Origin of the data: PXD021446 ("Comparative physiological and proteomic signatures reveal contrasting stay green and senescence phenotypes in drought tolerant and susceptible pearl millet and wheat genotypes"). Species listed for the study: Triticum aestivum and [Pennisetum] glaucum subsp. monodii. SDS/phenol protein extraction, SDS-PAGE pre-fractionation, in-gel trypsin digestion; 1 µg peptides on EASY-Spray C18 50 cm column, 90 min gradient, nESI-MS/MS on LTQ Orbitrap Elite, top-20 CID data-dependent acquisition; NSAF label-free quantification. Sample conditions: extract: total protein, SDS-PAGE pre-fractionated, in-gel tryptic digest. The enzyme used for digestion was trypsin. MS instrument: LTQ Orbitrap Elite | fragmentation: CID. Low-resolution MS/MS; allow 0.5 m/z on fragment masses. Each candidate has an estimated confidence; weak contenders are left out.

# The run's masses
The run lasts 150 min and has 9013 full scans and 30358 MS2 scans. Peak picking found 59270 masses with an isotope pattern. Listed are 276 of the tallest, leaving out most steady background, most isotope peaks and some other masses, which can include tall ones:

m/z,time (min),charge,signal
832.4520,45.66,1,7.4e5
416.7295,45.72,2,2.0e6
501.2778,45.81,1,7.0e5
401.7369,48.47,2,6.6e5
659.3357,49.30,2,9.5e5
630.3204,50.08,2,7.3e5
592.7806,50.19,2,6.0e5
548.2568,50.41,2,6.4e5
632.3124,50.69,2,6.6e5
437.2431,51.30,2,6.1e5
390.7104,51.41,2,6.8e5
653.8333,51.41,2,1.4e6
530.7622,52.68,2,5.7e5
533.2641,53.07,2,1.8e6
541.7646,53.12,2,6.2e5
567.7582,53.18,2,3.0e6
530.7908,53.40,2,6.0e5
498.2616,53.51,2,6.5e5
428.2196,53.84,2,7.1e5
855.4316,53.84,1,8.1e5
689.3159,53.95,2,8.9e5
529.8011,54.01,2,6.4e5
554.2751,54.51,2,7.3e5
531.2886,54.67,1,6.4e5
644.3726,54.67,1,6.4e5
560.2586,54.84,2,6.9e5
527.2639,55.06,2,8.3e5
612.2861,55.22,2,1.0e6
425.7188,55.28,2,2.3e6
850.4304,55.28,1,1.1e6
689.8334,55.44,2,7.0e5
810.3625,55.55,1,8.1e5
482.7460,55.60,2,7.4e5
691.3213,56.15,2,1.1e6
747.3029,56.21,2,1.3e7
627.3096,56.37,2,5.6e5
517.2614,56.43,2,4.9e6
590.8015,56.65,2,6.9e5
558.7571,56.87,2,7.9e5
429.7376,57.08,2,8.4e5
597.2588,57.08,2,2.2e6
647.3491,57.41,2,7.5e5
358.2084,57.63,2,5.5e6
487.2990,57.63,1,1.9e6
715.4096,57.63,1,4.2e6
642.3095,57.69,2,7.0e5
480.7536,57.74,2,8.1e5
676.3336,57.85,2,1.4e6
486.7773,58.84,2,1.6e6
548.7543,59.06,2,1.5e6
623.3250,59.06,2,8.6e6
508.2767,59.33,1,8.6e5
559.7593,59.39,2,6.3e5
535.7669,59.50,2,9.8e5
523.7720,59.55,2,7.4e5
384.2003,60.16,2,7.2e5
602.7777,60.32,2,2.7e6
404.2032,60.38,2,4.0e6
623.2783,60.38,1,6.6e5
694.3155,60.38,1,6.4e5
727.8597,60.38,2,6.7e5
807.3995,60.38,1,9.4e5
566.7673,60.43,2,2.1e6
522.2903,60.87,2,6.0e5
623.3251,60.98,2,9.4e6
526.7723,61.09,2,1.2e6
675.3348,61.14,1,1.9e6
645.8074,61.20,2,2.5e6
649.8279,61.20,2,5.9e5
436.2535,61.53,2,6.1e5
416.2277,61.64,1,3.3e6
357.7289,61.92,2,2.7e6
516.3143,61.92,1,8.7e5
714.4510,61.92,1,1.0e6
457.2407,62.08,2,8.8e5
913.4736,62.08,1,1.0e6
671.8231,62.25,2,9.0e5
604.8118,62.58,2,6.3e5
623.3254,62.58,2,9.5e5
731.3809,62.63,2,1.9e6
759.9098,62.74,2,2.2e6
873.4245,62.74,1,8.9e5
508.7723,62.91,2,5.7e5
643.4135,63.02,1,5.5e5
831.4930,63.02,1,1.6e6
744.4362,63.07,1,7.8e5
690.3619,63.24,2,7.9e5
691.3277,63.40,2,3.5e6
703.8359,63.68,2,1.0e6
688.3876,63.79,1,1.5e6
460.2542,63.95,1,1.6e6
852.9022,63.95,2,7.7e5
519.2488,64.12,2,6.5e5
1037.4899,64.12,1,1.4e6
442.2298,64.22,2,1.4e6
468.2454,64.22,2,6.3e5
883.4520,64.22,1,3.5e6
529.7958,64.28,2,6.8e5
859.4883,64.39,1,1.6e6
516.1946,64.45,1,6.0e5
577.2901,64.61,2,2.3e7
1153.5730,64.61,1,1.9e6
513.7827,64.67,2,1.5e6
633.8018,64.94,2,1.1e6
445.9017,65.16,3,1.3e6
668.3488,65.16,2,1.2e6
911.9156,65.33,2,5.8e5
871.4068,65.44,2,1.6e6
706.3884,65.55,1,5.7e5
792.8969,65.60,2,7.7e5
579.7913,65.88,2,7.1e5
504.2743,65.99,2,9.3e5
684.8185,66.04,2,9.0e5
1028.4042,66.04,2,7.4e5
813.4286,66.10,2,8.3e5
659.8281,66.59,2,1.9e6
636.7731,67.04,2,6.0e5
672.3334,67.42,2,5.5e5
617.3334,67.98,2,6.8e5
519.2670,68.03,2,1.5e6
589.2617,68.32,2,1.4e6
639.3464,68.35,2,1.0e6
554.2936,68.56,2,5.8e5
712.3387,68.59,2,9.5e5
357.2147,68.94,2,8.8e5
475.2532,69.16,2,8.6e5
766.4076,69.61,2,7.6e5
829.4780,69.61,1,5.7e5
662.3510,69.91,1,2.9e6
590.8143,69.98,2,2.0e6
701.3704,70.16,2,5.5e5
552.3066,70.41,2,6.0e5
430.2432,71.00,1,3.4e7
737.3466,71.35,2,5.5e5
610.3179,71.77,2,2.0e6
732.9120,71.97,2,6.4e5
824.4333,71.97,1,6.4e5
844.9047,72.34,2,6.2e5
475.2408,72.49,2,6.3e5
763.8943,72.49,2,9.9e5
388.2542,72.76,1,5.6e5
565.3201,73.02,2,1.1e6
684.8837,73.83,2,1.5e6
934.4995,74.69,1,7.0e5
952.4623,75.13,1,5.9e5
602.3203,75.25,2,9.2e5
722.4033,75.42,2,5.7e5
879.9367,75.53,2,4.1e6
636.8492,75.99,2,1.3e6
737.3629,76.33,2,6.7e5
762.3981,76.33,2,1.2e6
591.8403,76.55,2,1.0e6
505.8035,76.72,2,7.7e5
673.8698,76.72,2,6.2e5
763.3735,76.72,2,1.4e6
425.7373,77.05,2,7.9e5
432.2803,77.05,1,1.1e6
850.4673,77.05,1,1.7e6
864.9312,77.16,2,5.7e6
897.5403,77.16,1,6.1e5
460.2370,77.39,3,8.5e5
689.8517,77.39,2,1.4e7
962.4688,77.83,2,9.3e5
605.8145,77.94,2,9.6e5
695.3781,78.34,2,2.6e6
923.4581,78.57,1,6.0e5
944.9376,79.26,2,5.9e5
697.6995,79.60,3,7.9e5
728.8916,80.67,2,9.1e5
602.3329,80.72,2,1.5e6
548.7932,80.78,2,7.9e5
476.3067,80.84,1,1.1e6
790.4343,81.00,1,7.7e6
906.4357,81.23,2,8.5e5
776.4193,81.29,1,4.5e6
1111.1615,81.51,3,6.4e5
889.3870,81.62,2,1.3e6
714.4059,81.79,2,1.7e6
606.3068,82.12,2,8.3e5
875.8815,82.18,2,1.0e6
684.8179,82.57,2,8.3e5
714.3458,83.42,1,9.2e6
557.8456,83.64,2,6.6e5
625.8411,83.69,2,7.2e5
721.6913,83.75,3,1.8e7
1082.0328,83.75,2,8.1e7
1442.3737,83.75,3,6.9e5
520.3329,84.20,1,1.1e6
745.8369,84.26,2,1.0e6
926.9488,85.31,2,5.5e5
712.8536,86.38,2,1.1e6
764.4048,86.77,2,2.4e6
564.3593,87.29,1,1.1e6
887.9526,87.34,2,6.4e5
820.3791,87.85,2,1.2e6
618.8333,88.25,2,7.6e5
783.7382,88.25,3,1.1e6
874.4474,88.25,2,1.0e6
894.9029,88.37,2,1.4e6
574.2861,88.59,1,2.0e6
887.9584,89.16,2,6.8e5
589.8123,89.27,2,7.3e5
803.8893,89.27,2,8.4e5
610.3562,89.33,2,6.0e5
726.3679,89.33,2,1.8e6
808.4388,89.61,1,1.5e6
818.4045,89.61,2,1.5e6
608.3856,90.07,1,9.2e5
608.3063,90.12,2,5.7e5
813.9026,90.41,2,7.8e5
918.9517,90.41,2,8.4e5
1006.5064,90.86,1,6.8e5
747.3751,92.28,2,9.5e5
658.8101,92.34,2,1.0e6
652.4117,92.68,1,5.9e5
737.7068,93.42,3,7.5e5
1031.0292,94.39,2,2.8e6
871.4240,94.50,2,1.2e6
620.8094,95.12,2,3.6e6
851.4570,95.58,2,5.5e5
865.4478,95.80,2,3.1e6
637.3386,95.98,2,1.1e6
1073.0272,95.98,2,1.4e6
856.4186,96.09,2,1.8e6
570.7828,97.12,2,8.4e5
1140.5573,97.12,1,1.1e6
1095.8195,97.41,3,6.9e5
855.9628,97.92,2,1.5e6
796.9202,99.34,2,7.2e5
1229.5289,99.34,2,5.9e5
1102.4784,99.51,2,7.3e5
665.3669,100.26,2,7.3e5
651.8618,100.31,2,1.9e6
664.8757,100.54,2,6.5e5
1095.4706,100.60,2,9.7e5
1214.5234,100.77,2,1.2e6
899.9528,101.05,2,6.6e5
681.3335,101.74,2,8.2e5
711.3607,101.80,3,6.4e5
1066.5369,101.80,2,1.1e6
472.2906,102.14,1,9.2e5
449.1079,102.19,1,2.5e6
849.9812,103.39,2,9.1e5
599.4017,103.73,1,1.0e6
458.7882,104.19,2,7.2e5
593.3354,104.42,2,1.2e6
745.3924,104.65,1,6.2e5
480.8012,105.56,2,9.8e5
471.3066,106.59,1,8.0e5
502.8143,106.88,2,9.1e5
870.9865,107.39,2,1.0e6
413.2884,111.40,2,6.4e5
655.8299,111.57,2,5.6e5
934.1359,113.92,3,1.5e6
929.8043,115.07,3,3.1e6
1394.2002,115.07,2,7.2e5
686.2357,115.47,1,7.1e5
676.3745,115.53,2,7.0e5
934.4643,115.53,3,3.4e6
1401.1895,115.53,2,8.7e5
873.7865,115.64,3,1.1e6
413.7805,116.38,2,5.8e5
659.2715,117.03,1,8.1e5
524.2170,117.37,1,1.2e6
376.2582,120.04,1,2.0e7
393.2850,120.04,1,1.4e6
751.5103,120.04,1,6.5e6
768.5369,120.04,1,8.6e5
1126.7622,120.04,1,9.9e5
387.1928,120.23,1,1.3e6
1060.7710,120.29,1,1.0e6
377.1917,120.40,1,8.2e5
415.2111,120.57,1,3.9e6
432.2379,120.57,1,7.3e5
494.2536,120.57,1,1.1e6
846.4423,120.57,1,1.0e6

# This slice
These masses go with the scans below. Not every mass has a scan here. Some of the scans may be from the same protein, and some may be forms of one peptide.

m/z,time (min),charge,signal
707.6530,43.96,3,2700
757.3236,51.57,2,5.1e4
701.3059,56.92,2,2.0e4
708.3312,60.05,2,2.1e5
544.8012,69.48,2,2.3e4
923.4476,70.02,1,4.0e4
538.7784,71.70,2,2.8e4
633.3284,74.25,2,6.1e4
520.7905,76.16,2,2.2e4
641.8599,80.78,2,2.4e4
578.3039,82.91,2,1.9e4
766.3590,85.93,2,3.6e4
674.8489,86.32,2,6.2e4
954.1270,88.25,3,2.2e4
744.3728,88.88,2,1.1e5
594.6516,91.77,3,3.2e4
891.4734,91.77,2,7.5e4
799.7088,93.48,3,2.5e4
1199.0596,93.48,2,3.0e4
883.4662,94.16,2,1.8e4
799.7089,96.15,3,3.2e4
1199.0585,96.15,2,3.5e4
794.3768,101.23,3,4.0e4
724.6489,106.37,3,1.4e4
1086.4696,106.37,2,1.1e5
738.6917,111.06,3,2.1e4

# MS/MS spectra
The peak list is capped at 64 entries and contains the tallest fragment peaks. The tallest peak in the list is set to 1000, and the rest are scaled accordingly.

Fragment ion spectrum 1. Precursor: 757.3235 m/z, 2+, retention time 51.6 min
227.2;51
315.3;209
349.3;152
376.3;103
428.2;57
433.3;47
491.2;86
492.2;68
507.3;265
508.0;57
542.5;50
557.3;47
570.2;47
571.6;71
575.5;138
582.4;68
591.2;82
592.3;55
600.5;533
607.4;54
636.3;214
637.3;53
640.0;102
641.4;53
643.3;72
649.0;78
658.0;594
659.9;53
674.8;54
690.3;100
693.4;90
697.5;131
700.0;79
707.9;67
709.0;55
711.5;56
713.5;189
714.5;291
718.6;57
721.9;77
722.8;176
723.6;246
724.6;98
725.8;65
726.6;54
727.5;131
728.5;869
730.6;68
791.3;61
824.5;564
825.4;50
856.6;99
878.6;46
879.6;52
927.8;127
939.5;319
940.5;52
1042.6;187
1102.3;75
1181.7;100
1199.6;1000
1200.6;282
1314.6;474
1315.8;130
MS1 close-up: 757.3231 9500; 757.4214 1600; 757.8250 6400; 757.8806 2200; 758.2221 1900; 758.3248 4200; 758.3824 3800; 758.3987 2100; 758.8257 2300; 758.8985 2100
Peak identities:
349.3 y3 +SSR
507.3 y5 +GT
636.3 y6 +E
723.6 y7 +S
824.5 y8 +T
939.5 y9 +D
1199.6 y11 +PY
600.5 y11 2+
1314.6 y12 +D
658.0 y12 2+
721.9 y13 2+ +Q
315.3 b3 +AQD
575.5 b5 +PY
690.3 b6 +D
791.3 b7 +T
878.6 b8 +S
433.3 y4-NH3
1181.7 y11-H2O
557.3 b5-H2O
637.3 y6 isotope
724.6 y7 isotope
825.4 y8 isotope
940.5 y9 isotope
1200.6 y11 isotope
1315.8 y12 isotope
Candidate: AQDPYDTSEGTSSR (confident, 99%)
Source protein: glutathione transferase (CFC21_078957, A0A9R1HYQ3, Triticum aestivum)

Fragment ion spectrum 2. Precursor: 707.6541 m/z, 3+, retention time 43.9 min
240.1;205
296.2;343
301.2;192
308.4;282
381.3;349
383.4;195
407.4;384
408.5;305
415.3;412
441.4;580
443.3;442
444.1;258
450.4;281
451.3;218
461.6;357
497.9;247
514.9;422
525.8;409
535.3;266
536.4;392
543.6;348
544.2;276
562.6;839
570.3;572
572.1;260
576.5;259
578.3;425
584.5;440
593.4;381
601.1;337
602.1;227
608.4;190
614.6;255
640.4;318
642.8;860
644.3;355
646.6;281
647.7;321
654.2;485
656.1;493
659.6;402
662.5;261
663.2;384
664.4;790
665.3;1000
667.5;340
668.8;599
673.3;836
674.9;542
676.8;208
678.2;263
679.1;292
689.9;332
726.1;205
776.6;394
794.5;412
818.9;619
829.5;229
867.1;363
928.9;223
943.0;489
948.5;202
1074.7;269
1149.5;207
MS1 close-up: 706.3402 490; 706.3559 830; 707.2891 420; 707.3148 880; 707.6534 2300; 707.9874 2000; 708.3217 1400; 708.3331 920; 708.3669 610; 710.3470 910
Peak identities:
450.4 y4
578.3 y5 +Q
794.5 y7 +TD
525.8 y9 2+ +QQ
654.2 y11 2+ +QQ
646.6 y16 3+
679.1 y17 3+ +P
443.3 b4
614.6 b5 +K(carb)
536.4 b9 2+
664.4 b11 2+ +QQ
Candidate: SPEEK(carb)SNQQQQTDQSSTR (possible, 60%) / (carb)-SPEEKSNQQQQTDQSSTR (unlikely, 15%)
Source protein: glutathione transferase (CFC21_078957, A0A9R1HYQ3, Triticum aestivum), if the peptide is right

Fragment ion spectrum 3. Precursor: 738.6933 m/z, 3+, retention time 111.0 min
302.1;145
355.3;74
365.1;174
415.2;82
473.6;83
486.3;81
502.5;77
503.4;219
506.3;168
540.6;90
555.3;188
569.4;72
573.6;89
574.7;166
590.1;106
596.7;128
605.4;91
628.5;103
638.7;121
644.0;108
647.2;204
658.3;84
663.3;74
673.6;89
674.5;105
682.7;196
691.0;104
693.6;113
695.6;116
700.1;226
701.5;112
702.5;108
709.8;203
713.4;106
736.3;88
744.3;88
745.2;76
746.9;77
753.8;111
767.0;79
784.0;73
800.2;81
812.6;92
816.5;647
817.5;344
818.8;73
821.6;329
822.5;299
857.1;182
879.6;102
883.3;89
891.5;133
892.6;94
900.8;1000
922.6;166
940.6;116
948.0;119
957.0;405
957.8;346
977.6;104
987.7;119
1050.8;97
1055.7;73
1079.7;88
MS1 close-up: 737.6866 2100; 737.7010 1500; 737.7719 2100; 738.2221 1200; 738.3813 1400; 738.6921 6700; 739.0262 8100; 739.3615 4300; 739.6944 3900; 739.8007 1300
Peak identities:
503.4 y4
816.5 y7 +SPE
987.7 y8 +K(carb)
596.7 y10 2+ +GF
647.2 y11 2+ +T
821.6 y13 2+ +YW
900.8 y15 2+ +SA
957.0 y16 2+ +L
302.1 b2 +DW
415.2 b3 +L
502.5 b4 +S
736.3 b6 +AY
922.6 b7 +W
700.1 b11 2+
555.3 b5-H2O
817.5 y7 isotope
Candidate: DWLSAYWTGFK(carb)SPEQISR (unlikely, 25%)
Source protein: 2-oxoglutarate dehydrogenase, mitochondrial (LOC123045313, A0A3B6C6P4, Triticum aestivum), if the peptide is right

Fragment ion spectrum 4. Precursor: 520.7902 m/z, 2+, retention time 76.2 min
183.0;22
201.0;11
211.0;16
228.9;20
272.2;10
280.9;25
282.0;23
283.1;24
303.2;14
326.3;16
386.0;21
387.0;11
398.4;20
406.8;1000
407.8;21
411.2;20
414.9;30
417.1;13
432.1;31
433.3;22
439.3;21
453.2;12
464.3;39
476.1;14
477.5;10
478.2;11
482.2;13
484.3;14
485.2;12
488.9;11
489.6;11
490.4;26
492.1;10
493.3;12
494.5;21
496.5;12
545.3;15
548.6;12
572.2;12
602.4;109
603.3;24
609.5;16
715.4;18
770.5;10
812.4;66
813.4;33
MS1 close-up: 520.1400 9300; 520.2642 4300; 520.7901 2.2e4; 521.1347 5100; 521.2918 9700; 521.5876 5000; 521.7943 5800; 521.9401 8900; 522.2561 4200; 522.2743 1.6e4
Peak identities:
432.1 y3 +EQR
602.4 y5 +GL
812.4 y7 +PL
406.8 y7 2+
464.3 y8 2+ +D
228.9 b2 +LD
439.3 b4 +PL
603.3 y5 isotope
813.4 y7 isotope
Candidate: LDPLGLEQR (confident, 99%)
Source protein: 2-oxoglutarate dehydrogenase, mitochondrial (LOC123045313, A0A3B6C6P4, Triticum aestivum)

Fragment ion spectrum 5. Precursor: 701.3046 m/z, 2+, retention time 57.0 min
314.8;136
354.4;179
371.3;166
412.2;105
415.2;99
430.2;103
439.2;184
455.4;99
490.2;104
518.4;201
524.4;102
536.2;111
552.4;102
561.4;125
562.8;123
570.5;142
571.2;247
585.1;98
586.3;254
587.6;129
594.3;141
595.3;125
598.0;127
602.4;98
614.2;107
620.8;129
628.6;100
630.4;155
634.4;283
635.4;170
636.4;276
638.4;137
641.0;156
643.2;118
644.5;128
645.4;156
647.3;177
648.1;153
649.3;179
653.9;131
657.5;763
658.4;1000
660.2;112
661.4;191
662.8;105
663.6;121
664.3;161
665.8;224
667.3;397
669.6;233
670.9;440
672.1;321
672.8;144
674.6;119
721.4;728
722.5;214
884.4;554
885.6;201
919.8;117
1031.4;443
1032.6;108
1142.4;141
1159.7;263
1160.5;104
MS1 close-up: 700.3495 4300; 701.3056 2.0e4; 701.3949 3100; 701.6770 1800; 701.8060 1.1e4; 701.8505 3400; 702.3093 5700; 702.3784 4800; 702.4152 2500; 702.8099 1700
Peak identities:
634.4 y5
721.4 y6 +S
884.4 y7 +Y
1031.4 y8 +F
1159.7 y9 +Q
371.3 b3 +AK(carb)Q
518.4 b4 +F
722.5 y6 isotope
885.6 y7 isotope
1032.6 y8 isotope
1160.5 y9 isotope
Candidate: AK(carb)QFYSNDDDR (probable, 85%)
Source protein: a variant or close relative of 2-oxoglutarate dehydrogenase, mitochondrial (LOC123045313, A0A3B6C6P4, Triticum aestivum)

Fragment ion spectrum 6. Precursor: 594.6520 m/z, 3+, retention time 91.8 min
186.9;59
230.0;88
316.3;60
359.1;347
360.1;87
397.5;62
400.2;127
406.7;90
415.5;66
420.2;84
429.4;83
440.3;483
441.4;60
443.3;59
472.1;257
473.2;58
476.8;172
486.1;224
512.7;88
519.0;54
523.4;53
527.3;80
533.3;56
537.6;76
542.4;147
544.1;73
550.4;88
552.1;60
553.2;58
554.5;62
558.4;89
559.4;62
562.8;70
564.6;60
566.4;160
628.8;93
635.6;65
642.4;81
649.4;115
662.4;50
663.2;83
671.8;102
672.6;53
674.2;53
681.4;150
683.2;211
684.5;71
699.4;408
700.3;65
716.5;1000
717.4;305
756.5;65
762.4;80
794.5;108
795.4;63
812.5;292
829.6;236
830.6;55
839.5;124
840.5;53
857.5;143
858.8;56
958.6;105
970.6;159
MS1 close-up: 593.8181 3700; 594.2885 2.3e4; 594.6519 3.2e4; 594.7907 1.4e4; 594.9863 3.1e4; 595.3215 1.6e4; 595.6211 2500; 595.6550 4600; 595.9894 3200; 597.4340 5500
Peak identities:
440.3 y4
527.3 y5 +S
699.4 y7 +DG
812.5 y8 +L
406.7 y8 2+
635.6 y12 2+
400.2 b3 +DLK(carb)
642.4 b5 +LE
857.5 b7 +NT
429.4 b7 2+
970.6 b8 +L
486.1 b8 2+
542.4 b9 2+ +L
628.8 b11 2+ +DG
671.8 b12 2+ +S
566.4 y6-H2O
681.4 y7-H2O
839.5 b7-H2O
476.8 b8-H2O 2+
533.3 b9-H2O 2+
441.4 y4 isotope
700.3 y7 isotope
Candidate: DLK(carb)LENTLLDGSPAPR (likely, 75%) / (carb)-DLKLENTLLDGSPAPR (unlikely, 10%)
Source protein: non-specific serine/threonine protein kinase (LOC123189234, W5AY37, Triticum aestivum)

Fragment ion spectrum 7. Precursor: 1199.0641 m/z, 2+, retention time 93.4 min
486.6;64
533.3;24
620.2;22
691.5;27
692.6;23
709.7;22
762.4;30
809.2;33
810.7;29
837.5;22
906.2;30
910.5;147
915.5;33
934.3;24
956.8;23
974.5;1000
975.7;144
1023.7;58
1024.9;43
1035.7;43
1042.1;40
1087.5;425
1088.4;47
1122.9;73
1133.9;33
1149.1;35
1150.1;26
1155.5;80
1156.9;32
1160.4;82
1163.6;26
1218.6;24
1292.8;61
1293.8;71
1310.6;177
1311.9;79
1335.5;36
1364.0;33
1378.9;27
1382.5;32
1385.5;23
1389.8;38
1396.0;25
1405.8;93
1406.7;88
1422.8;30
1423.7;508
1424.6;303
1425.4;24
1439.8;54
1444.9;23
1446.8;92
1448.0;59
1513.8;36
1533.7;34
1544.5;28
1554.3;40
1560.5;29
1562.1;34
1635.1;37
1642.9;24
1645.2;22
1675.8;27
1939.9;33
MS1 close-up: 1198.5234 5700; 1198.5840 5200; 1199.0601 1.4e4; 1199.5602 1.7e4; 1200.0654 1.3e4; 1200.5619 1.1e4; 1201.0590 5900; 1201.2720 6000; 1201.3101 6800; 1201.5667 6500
Peak identities:
974.5 y8
1087.5 y9 +I
1446.8 y12 +PYV
1675.8 y14 +DN
837.5 b7
1310.6 b11
1423.7 b12 +I
1405.8 b12-H2O
975.7 y8 isotope
1088.4 y9 isotope
1424.6 b12 isotope
1448.0 y12 isotope
Candidate: FLQMSDDNPYVIPEM(ox)DPTLR (probable, 90%)
Source protein: 2-oxoglutarate dehydrogenase, mitochondrial (LOC123045313, A0A3B6C6P4, Triticum aestivum)

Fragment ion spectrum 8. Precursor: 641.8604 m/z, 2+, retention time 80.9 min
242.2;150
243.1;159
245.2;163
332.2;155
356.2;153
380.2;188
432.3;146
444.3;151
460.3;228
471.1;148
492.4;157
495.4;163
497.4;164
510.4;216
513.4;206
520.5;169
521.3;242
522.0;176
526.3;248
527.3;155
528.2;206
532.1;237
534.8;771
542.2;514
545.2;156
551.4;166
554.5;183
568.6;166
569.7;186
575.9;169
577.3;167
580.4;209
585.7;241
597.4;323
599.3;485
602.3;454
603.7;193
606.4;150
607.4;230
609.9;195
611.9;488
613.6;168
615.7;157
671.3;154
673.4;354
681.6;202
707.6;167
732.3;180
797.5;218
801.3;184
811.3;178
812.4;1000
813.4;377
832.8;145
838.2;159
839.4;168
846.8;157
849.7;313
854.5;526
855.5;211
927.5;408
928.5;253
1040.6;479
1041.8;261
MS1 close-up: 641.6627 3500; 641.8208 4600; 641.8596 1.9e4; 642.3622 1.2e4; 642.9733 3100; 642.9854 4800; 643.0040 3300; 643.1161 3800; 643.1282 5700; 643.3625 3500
Compared with scan 4, the neutral mass is about 242.14 Da heavier. Recurring here: scan 4's y3, y5 and y7. Moved by the same mass: that scan's b2 to 471.1 (b4 here).
Peak identities:
432.3 y3 +EQR
545.2 y4 +L
602.3 y5 +G
812.4 y7 +PL
927.5 y8 +D
1040.6 y9 +L
606.4 y10 2+ +K(carb)
243.1 b2 +AK(carb)
356.2 b3 +L
471.1 b4 +D
528.2 y4-NH3
551.4 b5-NH3
813.4 y7 isotope
928.5 y8 isotope
Candidate: AK(carb)LDPLGLEQR (probable, 90%)
Source protein: 2-oxoglutarate dehydrogenase, mitochondrial (LOC123045313, A0A3B6C6P4, Triticum aestivum)

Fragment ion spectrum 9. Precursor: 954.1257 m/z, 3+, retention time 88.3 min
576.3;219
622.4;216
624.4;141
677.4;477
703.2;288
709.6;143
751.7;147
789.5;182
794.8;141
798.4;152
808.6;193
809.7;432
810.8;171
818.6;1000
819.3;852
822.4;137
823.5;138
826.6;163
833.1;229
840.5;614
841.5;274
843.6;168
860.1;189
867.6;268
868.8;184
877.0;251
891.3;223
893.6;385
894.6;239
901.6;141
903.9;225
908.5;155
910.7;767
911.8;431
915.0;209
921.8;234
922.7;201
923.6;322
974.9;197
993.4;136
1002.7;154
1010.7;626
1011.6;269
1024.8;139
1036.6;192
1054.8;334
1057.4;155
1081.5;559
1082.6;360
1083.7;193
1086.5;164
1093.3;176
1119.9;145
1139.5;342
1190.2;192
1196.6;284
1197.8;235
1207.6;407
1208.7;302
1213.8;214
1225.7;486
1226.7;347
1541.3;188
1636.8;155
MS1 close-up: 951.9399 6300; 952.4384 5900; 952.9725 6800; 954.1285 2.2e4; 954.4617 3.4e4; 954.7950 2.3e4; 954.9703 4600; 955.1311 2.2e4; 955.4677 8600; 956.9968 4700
Peak identities:
576.3 y6
677.4 y7 +T
840.5 y8 +Y
1010.7 y10 +GL
1139.5 y11 +E
1196.6 y12 +G
818.6 y16 2+
903.9 y17 2+ +K(carb)
1225.7 b11
833.1 b15 2+
823.5 y8-NH3
1036.6 b10-H2O
1207.6 b11-H2O
822.4 b7-NH3 or y8-H2O
1054.8 b10 or y21 2+
841.5 y8 isotope
1208.7 b11-H2O isotope
1226.7 b11 isotope
Candidate: QIFSEFSGGTK(carb)PVNEGEGLYTGTGDVK (possible, 40%)
Source protein: 2-oxoglutarate dehydrogenase, mitochondrial (LOC123045313, A0A3B6C6P4, Triticum aestivum), if the peptide is right

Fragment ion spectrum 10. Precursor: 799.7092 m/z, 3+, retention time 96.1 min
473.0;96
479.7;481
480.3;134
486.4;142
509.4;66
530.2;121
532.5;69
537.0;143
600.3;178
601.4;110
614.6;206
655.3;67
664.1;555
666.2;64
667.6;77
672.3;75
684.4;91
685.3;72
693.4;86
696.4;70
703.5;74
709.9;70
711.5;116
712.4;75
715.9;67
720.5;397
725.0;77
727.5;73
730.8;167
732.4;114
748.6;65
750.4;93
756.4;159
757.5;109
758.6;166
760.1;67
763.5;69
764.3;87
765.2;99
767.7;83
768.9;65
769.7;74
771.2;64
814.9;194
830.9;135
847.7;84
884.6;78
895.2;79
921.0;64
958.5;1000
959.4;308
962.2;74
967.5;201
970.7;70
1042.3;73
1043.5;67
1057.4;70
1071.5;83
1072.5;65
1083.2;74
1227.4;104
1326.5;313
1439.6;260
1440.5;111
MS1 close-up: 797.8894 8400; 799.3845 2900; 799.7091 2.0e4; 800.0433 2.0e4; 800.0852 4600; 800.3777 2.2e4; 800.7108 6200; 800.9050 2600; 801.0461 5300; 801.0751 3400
Peak identities:
486.4 y4
732.4 y6 +MD
958.5 y8 +PE
479.7 y8 2+
1071.5 y9 +I
667.6 y11 2+ +YV
715.9 y12 2+ +P
830.9 y14 2+ +DN
967.5 b8
1227.4 b10 +PY
614.6 b10 2+
1326.5 b11 +V
664.1 b11 2+
1439.6 b12 +I
720.5 b12 2+
711.5 b12-H2O 2+
760.1 b13-H2O 2+
959.4 y8 isotope
1072.5 y9 isotope
1440.5 b12 isotope
Candidate: FLQM(ox)SDDNPYVIPEMDPTLR (probable, 90%)
Source protein: 2-oxoglutarate dehydrogenase, mitochondrial (LOC123045313, A0A3B6C6P4, Triticum aestivum)

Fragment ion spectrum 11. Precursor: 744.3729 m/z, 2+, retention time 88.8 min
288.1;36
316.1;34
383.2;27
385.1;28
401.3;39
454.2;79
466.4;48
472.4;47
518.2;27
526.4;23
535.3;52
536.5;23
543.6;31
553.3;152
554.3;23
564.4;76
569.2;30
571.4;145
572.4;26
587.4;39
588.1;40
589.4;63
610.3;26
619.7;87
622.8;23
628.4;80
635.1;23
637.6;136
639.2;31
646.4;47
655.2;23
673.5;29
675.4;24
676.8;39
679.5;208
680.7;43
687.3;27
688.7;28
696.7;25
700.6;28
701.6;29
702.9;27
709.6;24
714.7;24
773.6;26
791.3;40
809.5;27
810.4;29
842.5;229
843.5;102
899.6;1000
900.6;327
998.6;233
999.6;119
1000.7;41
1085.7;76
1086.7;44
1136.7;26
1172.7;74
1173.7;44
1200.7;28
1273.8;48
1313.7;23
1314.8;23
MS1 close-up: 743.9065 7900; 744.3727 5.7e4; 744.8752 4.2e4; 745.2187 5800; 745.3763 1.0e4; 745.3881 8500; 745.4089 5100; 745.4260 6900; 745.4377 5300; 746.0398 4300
Peak identities:
401.3 y3 +ILR
564.4 y4 +Y
679.5 y5 +D
842.5 y6 +Y
899.6 y7 +G
998.6 y8 +V
1085.7 y9 +S
1273.8 y11 +TS
637.6 y11 2+
589.4 b6
646.4 b7 +G
809.5 b8 +Y
1200.7 b11 +DYI
1313.7 b12 +L
472.4 b5-H2O
571.4 b6-H2O
628.4 b7-H2O
572.4 b6-H2O isotope
843.5 y6 isotope
900.6 y7 isotope
999.6 y8 isotope
1086.7 y9 isotope
1314.8 b12 isotope
Candidate: DVTSSVGYDYILR (confident, 99%)
Source protein: Mitochondrial import receptor subunit TOM40-1 (CFC21_061784, A0A9R1GWA2, Triticum aestivum)

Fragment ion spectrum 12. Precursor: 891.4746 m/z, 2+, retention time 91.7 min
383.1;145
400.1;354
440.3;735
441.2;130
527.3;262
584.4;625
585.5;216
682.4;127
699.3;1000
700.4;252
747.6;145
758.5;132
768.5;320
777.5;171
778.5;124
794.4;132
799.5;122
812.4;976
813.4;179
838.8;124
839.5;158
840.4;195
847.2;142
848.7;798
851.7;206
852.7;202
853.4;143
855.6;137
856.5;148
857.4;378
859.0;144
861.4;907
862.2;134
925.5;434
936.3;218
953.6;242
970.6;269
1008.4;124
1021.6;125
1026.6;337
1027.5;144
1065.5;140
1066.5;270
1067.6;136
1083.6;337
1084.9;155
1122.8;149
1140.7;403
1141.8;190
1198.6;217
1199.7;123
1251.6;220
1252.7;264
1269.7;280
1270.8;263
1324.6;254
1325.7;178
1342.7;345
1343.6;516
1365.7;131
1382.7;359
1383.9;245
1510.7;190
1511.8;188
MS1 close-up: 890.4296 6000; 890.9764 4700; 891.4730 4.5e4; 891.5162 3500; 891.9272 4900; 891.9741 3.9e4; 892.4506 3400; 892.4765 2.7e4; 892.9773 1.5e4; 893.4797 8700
Peak identities:
440.3 y4
527.3 y5 +S
584.4 y6 +G
699.3 y7 +D
812.4 y8 +L
925.5 y9 +L
1026.6 y10 +T
1140.7 y11 +N
1269.7 y12 +E
1382.7 y13 +L
777.5 y14 2+ +K(carb)
400.1 b3 +DLK(carb)
857.4 b7
970.6 b8 +L
1083.6 b9 +L
1198.6 b10 +D
1342.7 b12 +GS
1510.7 b14 +PA
794.4 y8-H2O
1251.6 y12-H2O
1365.7 y13-NH3
383.1 b3-NH3
839.5 b7-H2O
840.4 b7-NH3
953.6 b8-NH3
1065.5 b9-H2O
1066.5 b9-NH3
1324.6 b12-H2O
441.2 y4 isotope
585.5 y6 isotope
700.4 y7 isotope
813.4 y8 isotope
1027.5 y10 isotope
1067.6 b9-NH3 isotope
1141.8 y11 isotope
1199.7 b10 isotope
1270.8 y12 isotope
1325.7 b12-H2O isotope
1511.8 b14 isotope
Candidate: DLK(carb)LENTLLDGSPAPR (probable, 90%)
Source protein: non-specific serine/threonine protein kinase (LOC123189234, W5AY37, Triticum aestivum)

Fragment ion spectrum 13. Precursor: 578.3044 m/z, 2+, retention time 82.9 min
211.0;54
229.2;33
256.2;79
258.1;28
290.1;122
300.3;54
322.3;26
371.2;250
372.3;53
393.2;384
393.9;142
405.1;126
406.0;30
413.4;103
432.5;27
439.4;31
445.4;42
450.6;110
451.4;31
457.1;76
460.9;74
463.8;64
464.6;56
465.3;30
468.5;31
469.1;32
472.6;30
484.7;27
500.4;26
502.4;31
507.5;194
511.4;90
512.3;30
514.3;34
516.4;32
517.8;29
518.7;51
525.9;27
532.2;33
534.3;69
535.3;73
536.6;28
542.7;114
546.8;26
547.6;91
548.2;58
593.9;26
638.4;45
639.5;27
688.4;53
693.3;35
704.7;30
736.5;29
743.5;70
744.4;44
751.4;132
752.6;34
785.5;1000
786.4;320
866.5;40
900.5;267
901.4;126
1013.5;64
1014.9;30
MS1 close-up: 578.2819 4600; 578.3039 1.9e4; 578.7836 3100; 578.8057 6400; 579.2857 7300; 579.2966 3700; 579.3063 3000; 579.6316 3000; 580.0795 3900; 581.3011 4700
Peak identities:
290.1 y2 +DR
405.1 y3 +D
688.4 y6 +LGL
785.5 y7 +P
393.2 y7 2+
900.5 y8 +D
450.6 y8 2+
1013.5 y9 +L
507.5 y9 2+
542.7 y10 2+ +A
256.2 b3 +AAL
371.2 b4 +D
638.4 b7 +PLG
751.4 b8 +L
866.5 b9 +D
372.3 b4 isotope
406.0 y3 isotope
752.6 b8 isotope
786.4 y7 isotope
901.4 y8 isotope
Candidate: AALDPLGLDDR (confident, 99%)
Source protein: a variant or close relative of 2-oxoglutarate dehydrogenase, mitochondrial (LOC123045313, A0A3B6C6P4, Triticum aestivum)

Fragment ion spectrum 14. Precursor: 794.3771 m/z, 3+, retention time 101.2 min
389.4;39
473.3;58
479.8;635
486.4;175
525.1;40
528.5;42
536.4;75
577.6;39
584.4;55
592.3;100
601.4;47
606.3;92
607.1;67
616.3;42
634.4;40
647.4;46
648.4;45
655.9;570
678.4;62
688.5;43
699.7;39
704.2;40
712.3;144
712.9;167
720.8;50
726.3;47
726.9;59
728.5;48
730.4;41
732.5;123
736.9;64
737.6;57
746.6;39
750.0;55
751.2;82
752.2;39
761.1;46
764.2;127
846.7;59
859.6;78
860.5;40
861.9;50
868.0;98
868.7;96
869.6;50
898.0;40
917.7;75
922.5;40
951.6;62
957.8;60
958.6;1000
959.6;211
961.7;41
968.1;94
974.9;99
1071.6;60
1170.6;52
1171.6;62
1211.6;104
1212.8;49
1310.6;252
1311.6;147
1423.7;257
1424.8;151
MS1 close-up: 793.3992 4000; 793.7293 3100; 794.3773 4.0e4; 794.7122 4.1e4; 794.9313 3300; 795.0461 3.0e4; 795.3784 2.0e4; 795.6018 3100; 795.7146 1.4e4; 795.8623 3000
Relative to scan 10, this peptide measures about 16.00 Da lighter. Recurring here: scan 10's y4, y6, y8, y8 2+ and y9. Moved by the same mass, divided by the ion's charge: scan 10's b8 to 951.6, b10 to 1211.6, b10 2+ to 606.3, b11 to 1310.6, b11 2+ to 655.9.
Peak identities:
486.4 y4
601.4 y5 +D
732.5 y6 +M
958.6 y8 +PE
479.8 y8 2+
1071.6 y9 +I
536.4 y9 2+
1170.6 y10 +V
951.6 b8
1211.6 b10 +PY
606.3 b10 2+
1310.6 b11 +V
655.9 b11 2+
1423.7 b12 +I
712.3 b12 2+
761.1 b13 2+ +P
584.4 y5-NH3
959.6 y8 isotope
1212.8 b10 isotope
1311.6 b11 isotope
1424.8 b12 isotope
Candidate: FLQMSDDNPYVIPEMDPTLR (confident, 98%)
Source protein: 2-oxoglutarate dehydrogenase, mitochondrial (LOC123045313, A0A3B6C6P4, Triticum aestivum)

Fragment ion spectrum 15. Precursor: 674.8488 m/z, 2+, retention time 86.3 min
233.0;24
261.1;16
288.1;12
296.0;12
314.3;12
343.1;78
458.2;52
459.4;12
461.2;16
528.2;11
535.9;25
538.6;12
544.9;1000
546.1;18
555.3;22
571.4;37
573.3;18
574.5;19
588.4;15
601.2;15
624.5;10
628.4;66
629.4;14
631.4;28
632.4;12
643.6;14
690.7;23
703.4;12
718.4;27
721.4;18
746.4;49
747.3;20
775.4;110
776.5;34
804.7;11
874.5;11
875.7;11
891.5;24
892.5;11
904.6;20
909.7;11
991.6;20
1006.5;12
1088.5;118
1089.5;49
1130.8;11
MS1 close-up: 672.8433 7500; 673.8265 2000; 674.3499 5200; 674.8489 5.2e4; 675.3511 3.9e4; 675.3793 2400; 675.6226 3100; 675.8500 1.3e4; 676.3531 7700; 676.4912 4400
Peak identities:
343.1 y3 +PAR
458.2 y4 +D
571.4 y5 +I
628.4 y6 +G
775.4 y7 +F
904.6 y8 +E
991.6 y9 +S
1088.5 y10 +P
544.9 y10 2+
891.5 b8
535.9 y10-H2O 2+
233.0 a2
459.4 y4 isotope
629.4 y6 isotope
776.5 y7 isotope
892.5 b8 isotope
1089.5 y10 isotope
Candidate: FLPSEFGIDPAR (confident, 99%)
Source protein: NmrA-like domain-containing protein (LOC123159917, A0A3B6SEP9, Triticum aestivum)

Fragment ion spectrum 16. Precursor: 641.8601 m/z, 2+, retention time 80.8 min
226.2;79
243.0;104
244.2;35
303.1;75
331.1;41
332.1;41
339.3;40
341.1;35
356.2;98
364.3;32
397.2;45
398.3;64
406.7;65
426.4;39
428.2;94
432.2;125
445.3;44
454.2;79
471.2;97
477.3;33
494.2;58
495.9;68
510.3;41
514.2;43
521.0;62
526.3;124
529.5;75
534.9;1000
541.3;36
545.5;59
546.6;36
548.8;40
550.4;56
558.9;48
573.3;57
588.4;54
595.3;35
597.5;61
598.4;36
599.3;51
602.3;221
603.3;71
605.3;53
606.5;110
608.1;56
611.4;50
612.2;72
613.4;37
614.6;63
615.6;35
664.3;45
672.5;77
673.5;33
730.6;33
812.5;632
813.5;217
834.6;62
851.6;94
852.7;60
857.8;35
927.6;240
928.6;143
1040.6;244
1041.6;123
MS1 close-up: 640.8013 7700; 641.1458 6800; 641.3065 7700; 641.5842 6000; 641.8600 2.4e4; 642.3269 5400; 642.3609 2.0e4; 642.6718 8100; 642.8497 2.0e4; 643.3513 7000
The same precursor as scan 8 and at about the same time. Shared peaks include that scan's b4, y3, y4, y5, y7, y8, y9 and y10 2+.
Peak identities:
303.1 y2 +QR
432.2 y3 +E
545.5 y4 +L
602.3 y5 +G
812.5 y7 +PL
927.6 y8 +D
1040.6 y9 +L
606.5 y10 2+ +K(carb)
243.0 b2 +AK(carb)
356.2 b3 +L
471.2 b4 +D
851.6 b8
226.2 b2-NH3
339.3 b3-NH3
454.2 b4-NH3
550.4 b5-H2O
664.3 b6-NH3
603.3 y5 isotope
813.5 y7 isotope
852.7 b8 isotope
928.6 y8 isotope
1041.6 y9 isotope
Candidate: AK(carb)LDPLGLEQR (probable, 90%)
Source protein: 2-oxoglutarate dehydrogenase, mitochondrial (LOC123045313, A0A3B6C6P4, Triticum aestivum)

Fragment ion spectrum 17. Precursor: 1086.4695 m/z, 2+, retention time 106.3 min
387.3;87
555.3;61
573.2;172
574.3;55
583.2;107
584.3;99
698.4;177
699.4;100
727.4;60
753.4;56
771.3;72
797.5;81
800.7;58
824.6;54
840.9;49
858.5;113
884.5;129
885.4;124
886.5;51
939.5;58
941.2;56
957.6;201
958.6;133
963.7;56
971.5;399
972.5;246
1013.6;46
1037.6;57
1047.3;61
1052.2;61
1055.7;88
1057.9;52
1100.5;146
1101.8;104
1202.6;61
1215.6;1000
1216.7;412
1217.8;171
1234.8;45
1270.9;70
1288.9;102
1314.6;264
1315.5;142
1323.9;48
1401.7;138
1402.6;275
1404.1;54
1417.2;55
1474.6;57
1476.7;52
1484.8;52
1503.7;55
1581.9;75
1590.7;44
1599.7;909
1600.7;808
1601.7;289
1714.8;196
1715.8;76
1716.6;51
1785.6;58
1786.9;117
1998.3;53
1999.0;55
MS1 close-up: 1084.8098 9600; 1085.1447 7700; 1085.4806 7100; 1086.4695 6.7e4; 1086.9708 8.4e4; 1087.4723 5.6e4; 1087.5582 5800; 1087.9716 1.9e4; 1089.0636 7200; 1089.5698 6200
Peak identities:
583.2 y4
698.4 y5 +D
884.5 y6 +W
971.5 y7 +S
1100.5 y8 +E
1215.6 y9 +D
1314.6 y10 +V
1401.7 y11 +S
1599.7 y13 +PT
800.7 y13 2+
1714.8 y14 +D
387.3 b3 +AWE
573.2 b5 +AD
771.3 b7 +PT
858.5 b8 +S
957.6 b9 +V
1474.6 b13
1484.8 y12-H2O
1581.9 y13-H2O
555.3 b5-H2O
753.4 b7-H2O
939.5 b9-H2O
574.3 b5 isotope
699.4 y5 isotope
958.6 b9 isotope
972.5 y7 isotope
1216.7 y9 isotope
1315.5 y10 isotope
1600.7 y13 isotope
1715.8 y14 isotope
Candidate: AWEADPTSVDESWDNFFR (confident, 99%)
Source protein: 2-oxoglutarate dehydrogenase, mitochondrial (LOC123045313, A0A3B6C6P4, Triticum aestivum)

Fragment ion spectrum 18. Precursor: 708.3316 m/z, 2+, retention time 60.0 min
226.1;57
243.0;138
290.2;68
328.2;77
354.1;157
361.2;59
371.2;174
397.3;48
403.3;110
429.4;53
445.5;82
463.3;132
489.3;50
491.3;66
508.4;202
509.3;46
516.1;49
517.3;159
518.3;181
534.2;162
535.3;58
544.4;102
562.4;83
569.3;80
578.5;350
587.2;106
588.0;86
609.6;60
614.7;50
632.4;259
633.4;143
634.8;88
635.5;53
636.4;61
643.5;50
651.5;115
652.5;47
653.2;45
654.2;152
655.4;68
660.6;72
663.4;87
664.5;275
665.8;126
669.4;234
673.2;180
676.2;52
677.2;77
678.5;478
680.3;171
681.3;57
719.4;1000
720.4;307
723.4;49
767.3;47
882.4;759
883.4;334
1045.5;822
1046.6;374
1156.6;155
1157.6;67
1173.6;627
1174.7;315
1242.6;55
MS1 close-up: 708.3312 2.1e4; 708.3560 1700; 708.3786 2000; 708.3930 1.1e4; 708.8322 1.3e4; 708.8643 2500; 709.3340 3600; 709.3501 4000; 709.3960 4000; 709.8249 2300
Peak identities:
290.2 y2 +DR
403.3 y3 +L
518.3 y4 +D
632.4 y5 +N
719.4 y6 +S
882.4 y7 +Y
1045.5 y8 +Y
1173.6 y9 +Q
587.2 y9 2+
673.2 y10 2+ +K(carb)
243.0 b2 +AK(carb)
371.2 b3 +Q
534.2 b4 +Y
1156.6 y9-NH3
578.5 y9-H2O 2+
226.1 b2-NH3
354.1 b3-NH3
517.3 b4-NH3
680.3 b5-NH3
767.3 b6-NH3
535.3 b4 isotope
633.4 y5 isotope
681.3 b5-NH3 isotope
720.4 y6 isotope
883.4 y7 isotope
1046.6 y8 isotope
1157.6 y9-NH3 isotope
1174.7 y9 isotope
Candidate: AK(carb)QYYSNDLDR (probable, 85%)
Source protein: 2-oxoglutarate dehydrogenase, mitochondrial (LOC123045313, A0A3B6C6P4, Triticum aestivum)

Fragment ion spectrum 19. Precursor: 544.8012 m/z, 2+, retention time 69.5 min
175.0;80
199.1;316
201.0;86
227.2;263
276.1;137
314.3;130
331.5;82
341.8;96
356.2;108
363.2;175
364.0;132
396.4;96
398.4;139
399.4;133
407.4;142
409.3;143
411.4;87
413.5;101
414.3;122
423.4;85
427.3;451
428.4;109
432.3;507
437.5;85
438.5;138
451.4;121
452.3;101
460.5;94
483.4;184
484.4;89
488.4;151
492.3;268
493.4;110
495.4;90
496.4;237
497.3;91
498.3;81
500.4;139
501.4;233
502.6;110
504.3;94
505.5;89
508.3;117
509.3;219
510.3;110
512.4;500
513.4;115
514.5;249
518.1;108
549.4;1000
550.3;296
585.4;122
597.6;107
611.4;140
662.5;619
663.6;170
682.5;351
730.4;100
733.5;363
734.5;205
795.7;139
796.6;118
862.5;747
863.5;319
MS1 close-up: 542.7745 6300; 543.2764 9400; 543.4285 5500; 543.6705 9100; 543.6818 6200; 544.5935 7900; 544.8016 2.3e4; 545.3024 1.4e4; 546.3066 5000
Peak identities:
175.0 y1 +R
363.2 y3 +TS
492.3 y4 +E
549.4 y5 +G
662.5 y6 +L
733.5 y7 +A
862.5 y8 +E
488.4 y9 2+ +L
227.2 b2 +LL
356.2 b3 +E
427.3 b4 +A
597.6 b6 +LG
409.3 b4-H2O
199.1 a2
428.4 b4 isotope
493.4 y4 isotope
550.3 y5 isotope
663.6 y6 isotope
734.5 y7 isotope
863.5 y8 isotope
Candidate: LLEALGETSR (confident, 99%)
Source protein: Mevalonate kinase (CAMPLR22A2D_LOCUS1121, A0A9R1F102, Triticum aestivum)

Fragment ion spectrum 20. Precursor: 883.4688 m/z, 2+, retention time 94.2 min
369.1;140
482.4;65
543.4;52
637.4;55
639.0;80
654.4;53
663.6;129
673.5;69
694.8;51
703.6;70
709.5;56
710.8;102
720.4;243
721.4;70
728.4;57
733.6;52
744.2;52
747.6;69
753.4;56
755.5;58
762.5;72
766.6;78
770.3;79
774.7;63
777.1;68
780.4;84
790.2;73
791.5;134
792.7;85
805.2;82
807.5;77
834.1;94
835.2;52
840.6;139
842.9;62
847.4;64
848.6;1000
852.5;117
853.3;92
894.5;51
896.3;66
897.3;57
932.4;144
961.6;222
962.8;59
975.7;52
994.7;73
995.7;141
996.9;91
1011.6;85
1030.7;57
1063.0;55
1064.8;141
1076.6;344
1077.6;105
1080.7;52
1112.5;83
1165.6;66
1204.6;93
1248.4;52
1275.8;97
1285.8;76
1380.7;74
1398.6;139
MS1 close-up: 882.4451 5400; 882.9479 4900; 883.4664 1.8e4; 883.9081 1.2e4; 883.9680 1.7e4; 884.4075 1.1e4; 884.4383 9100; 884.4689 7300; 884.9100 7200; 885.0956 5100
Peak identities: none made
Candidate: none found

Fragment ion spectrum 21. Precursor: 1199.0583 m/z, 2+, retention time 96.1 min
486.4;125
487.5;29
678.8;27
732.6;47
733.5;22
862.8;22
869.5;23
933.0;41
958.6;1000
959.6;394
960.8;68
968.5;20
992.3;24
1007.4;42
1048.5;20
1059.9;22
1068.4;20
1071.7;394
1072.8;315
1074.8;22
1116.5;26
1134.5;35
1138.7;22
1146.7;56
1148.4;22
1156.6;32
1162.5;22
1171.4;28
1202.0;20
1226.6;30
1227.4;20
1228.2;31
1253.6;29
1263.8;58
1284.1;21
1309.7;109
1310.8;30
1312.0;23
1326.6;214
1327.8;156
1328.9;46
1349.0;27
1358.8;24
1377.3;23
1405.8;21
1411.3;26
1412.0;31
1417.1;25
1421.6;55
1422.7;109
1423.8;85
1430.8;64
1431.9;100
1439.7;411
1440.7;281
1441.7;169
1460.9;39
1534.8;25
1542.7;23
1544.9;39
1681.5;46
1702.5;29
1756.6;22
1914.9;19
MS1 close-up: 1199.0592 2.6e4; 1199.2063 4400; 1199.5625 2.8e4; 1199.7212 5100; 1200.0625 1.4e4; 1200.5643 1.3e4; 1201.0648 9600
Same neutral mass as scan 10, at another charge and at about the same time. The peaks in common include scan 10's b11, b12, y4, y6, y8 and y9.
Peak identities:
486.4 y4
732.6 y6 +MD
958.6 y8 +PE
1071.7 y9 +I
1430.8 y12 +PYV
1544.9 y13 +N
1326.6 b11
1439.7 b12 +I
1309.7 b11-NH3
1422.7 b12-NH3
487.5 y4 isotope
733.5 y6 isotope
959.6 y8 isotope
1072.8 y9 isotope
1310.8 b11-NH3 isotope
1327.8 b11 isotope
1423.8 b12-NH3 isotope
1440.7 b12 isotope
Candidate: FLQM(ox)SDDNPYVIPEMDPTLR (probable, 90%)
Source protein: 2-oxoglutarate dehydrogenase, mitochondrial (LOC123045313, A0A3B6C6P4, Triticum aestivum)

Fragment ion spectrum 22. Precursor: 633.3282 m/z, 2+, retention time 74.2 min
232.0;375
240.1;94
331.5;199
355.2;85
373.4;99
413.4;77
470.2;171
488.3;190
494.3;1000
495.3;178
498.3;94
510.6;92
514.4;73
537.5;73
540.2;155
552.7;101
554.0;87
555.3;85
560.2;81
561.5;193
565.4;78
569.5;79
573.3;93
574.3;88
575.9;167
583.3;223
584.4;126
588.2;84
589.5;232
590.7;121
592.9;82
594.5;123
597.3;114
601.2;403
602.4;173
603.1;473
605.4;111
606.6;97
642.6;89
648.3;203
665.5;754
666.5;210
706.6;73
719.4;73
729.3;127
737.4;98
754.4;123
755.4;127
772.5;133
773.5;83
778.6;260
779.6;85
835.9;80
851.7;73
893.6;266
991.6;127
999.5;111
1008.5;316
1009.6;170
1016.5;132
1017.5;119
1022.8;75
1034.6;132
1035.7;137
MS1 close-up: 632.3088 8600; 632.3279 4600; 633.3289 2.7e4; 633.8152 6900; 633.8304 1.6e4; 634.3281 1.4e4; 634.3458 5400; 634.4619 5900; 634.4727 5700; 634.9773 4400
Peak identities:
232.0 y2 +GR
494.3 y4 +YV
665.5 y5 +K(carb)
778.6 y6 +I
893.6 y7 +D
1008.5 y8 +D
561.5 y9 2+ +I
373.4 b4
488.3 b5 +D
601.2 b6 +I
772.5 b7 +K(carb)
1034.6 b9 +YV
355.2 b4-H2O
470.2 b5-H2O
583.3 b6-H2O
754.4 b7-H2O
755.4 b7-NH3
1016.5 b9-H2O
573.3 a6
495.3 y4 isotope
602.4 b6 isotope
666.5 y5 isotope
773.5 b7 isotope
779.6 y6 isotope
1009.6 y8 isotope
Candidate: GSIDDIK(carb)YVGR (probable, 90%)
Source protein: 2-oxoglutarate dehydrogenase, mitochondrial (LOC123045313, A0A3B6C6P4, Triticum aestivum)

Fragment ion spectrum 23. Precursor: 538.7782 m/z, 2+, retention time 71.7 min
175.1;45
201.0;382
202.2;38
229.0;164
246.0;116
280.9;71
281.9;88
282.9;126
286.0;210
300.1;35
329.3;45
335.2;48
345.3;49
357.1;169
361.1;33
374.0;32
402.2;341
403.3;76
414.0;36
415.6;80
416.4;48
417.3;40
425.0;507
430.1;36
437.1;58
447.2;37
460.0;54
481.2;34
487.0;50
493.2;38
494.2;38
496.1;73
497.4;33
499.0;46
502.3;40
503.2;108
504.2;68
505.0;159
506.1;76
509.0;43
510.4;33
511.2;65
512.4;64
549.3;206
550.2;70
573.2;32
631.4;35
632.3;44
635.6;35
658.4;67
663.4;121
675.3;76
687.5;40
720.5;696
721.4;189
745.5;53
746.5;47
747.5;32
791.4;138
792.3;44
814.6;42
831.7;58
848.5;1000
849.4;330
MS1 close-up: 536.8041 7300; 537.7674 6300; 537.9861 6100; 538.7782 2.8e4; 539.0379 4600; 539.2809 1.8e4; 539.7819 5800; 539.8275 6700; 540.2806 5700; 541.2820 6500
Peak identities:
175.1 y1 +R
246.0 y2 +A
345.3 y3 +V
402.2 y4 +G
549.3 y5 +F
663.4 y6 +N
720.5 y7 +G
791.4 y8 +A
848.5 y9 +G
425.0 y9 2+
229.0 b2 +DI
286.0 b3 +G
357.1 b4 +A
675.3 b7 +GNF
511.2 b6-NH3
201.0 a2
403.3 y4 isotope
550.2 y5 isotope
721.4 y7 isotope
792.3 y8 isotope
849.4 y9 isotope
Candidate: DIGAGNFGVAR (confident, 99%)
Source protein: non-specific serine/threonine protein kinase (LOC123189234, W5AY37, Triticum aestivum)

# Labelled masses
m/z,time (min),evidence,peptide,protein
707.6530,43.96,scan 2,SPEEK(carb)SNQQQQTDQSSTR (uncertain),"glutathione transferase (A0A9R1HYQ3), if the peptide is right"
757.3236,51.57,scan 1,AQDPYDTSEGTSSR,glutathione transferase (A0A9R1HYQ3)
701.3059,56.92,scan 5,AK(carb)QFYSNDDDR,"a variant or close relative of 2-oxoglutarate dehydrogenase, mitochondrial (A0A3B6C6P4)"
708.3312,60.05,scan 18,AK(carb)QYYSNDLDR,"2-oxoglutarate dehydrogenase, mitochondrial (A0A3B6C6P4)"
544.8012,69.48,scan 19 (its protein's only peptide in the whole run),LLEALGETSR,Mevalonate kinase (A0A9R1F102) (rests on one peptide)
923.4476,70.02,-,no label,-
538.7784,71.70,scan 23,DIGAGNFGVAR,non-specific serine/threonine protein kinase (W5AY37)
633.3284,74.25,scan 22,GSIDDIK(carb)YVGR,"2-oxoglutarate dehydrogenase, mitochondrial (A0A3B6C6P4)"
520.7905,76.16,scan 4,LDPLGLEQR,"2-oxoglutarate dehydrogenase, mitochondrial (A0A3B6C6P4)"
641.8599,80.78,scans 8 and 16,AK(carb)LDPLGLEQR,"2-oxoglutarate dehydrogenase, mitochondrial (A0A3B6C6P4)"
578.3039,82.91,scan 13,AALDPLGLDDR,"a variant or close relative of 2-oxoglutarate dehydrogenase, mitochondrial (A0A3B6C6P4)"
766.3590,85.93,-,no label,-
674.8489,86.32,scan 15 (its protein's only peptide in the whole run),FLPSEFGIDPAR,NmrA-like domain-containing protein (A0A3B6SEP9) (rests on one peptide)
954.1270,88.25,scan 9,QIFSEFSGGTK(carb)PVNEGEGLYTGTGDVK (only a guess),"2-oxoglutarate dehydrogenase, mitochondrial (A0A3B6C6P4), if the peptide is right"
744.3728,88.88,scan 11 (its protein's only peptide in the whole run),DVTSSVGYDYILR,Mitochondrial import receptor subunit TOM40-1 (A0A9R1GWA2) (rests on one peptide)
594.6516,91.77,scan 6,DLK(carb)LENTLLDGSPAPR (site uncertain),non-specific serine/threonine protein kinase (W5AY37)
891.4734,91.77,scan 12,DLK(carb)LENTLLDGSPAPR,non-specific serine/threonine protein kinase (W5AY37)
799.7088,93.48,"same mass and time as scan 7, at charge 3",FLQMSDDNPYVIPEM(ox)DPTLR,"2-oxoglutarate dehydrogenase, mitochondrial (A0A3B6C6P4)"
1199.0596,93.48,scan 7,FLQMSDDNPYVIPEM(ox)DPTLR,"2-oxoglutarate dehydrogenase, mitochondrial (A0A3B6C6P4)"
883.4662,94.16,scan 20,no label,-
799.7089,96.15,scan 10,FLQM(ox)SDDNPYVIPEMDPTLR,"2-oxoglutarate dehydrogenase, mitochondrial (A0A3B6C6P4)"
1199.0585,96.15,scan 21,FLQM(ox)SDDNPYVIPEMDPTLR,"2-oxoglutarate dehydrogenase, mitochondrial (A0A3B6C6P4)"
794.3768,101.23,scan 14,FLQMSDDNPYVIPEMDPTLR,"2-oxoglutarate dehydrogenase, mitochondrial (A0A3B6C6P4)"
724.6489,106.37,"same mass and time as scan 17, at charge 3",AWEADPTSVDESWDNFFR,"2-oxoglutarate dehydrogenase, mitochondrial (A0A3B6C6P4)"
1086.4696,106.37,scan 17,AWEADPTSVDESWDNFFR,"2-oxoglutarate dehydrogenase, mitochondrial (A0A3B6C6P4)"
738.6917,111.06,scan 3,DWLSAYWTGFK(carb)SPEQISR (only a guess),"2-oxoglutarate dehydrogenase, mitochondrial (A0A3B6C6P4), if the peptide is right"

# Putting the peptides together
- Scans 4, 5, 7, 8, 10, 13, 14, 16, 17, 18, 21 and 22: 8 peptides of 2-oxoglutarate dehydrogenase, mitochondrial (LOC123045313, A0A3B6C6P4, Triticum aestivum) or of its close relatives. Scans 3 and 9 may belong here too.
- Scans 6, 12 and 23: 2 peptides of non-specific serine/threonine protein kinase (LOC123189234, W5AY37, Triticum aestivum). These scans cover residues 9-19 and 123-138 of its 357 residues.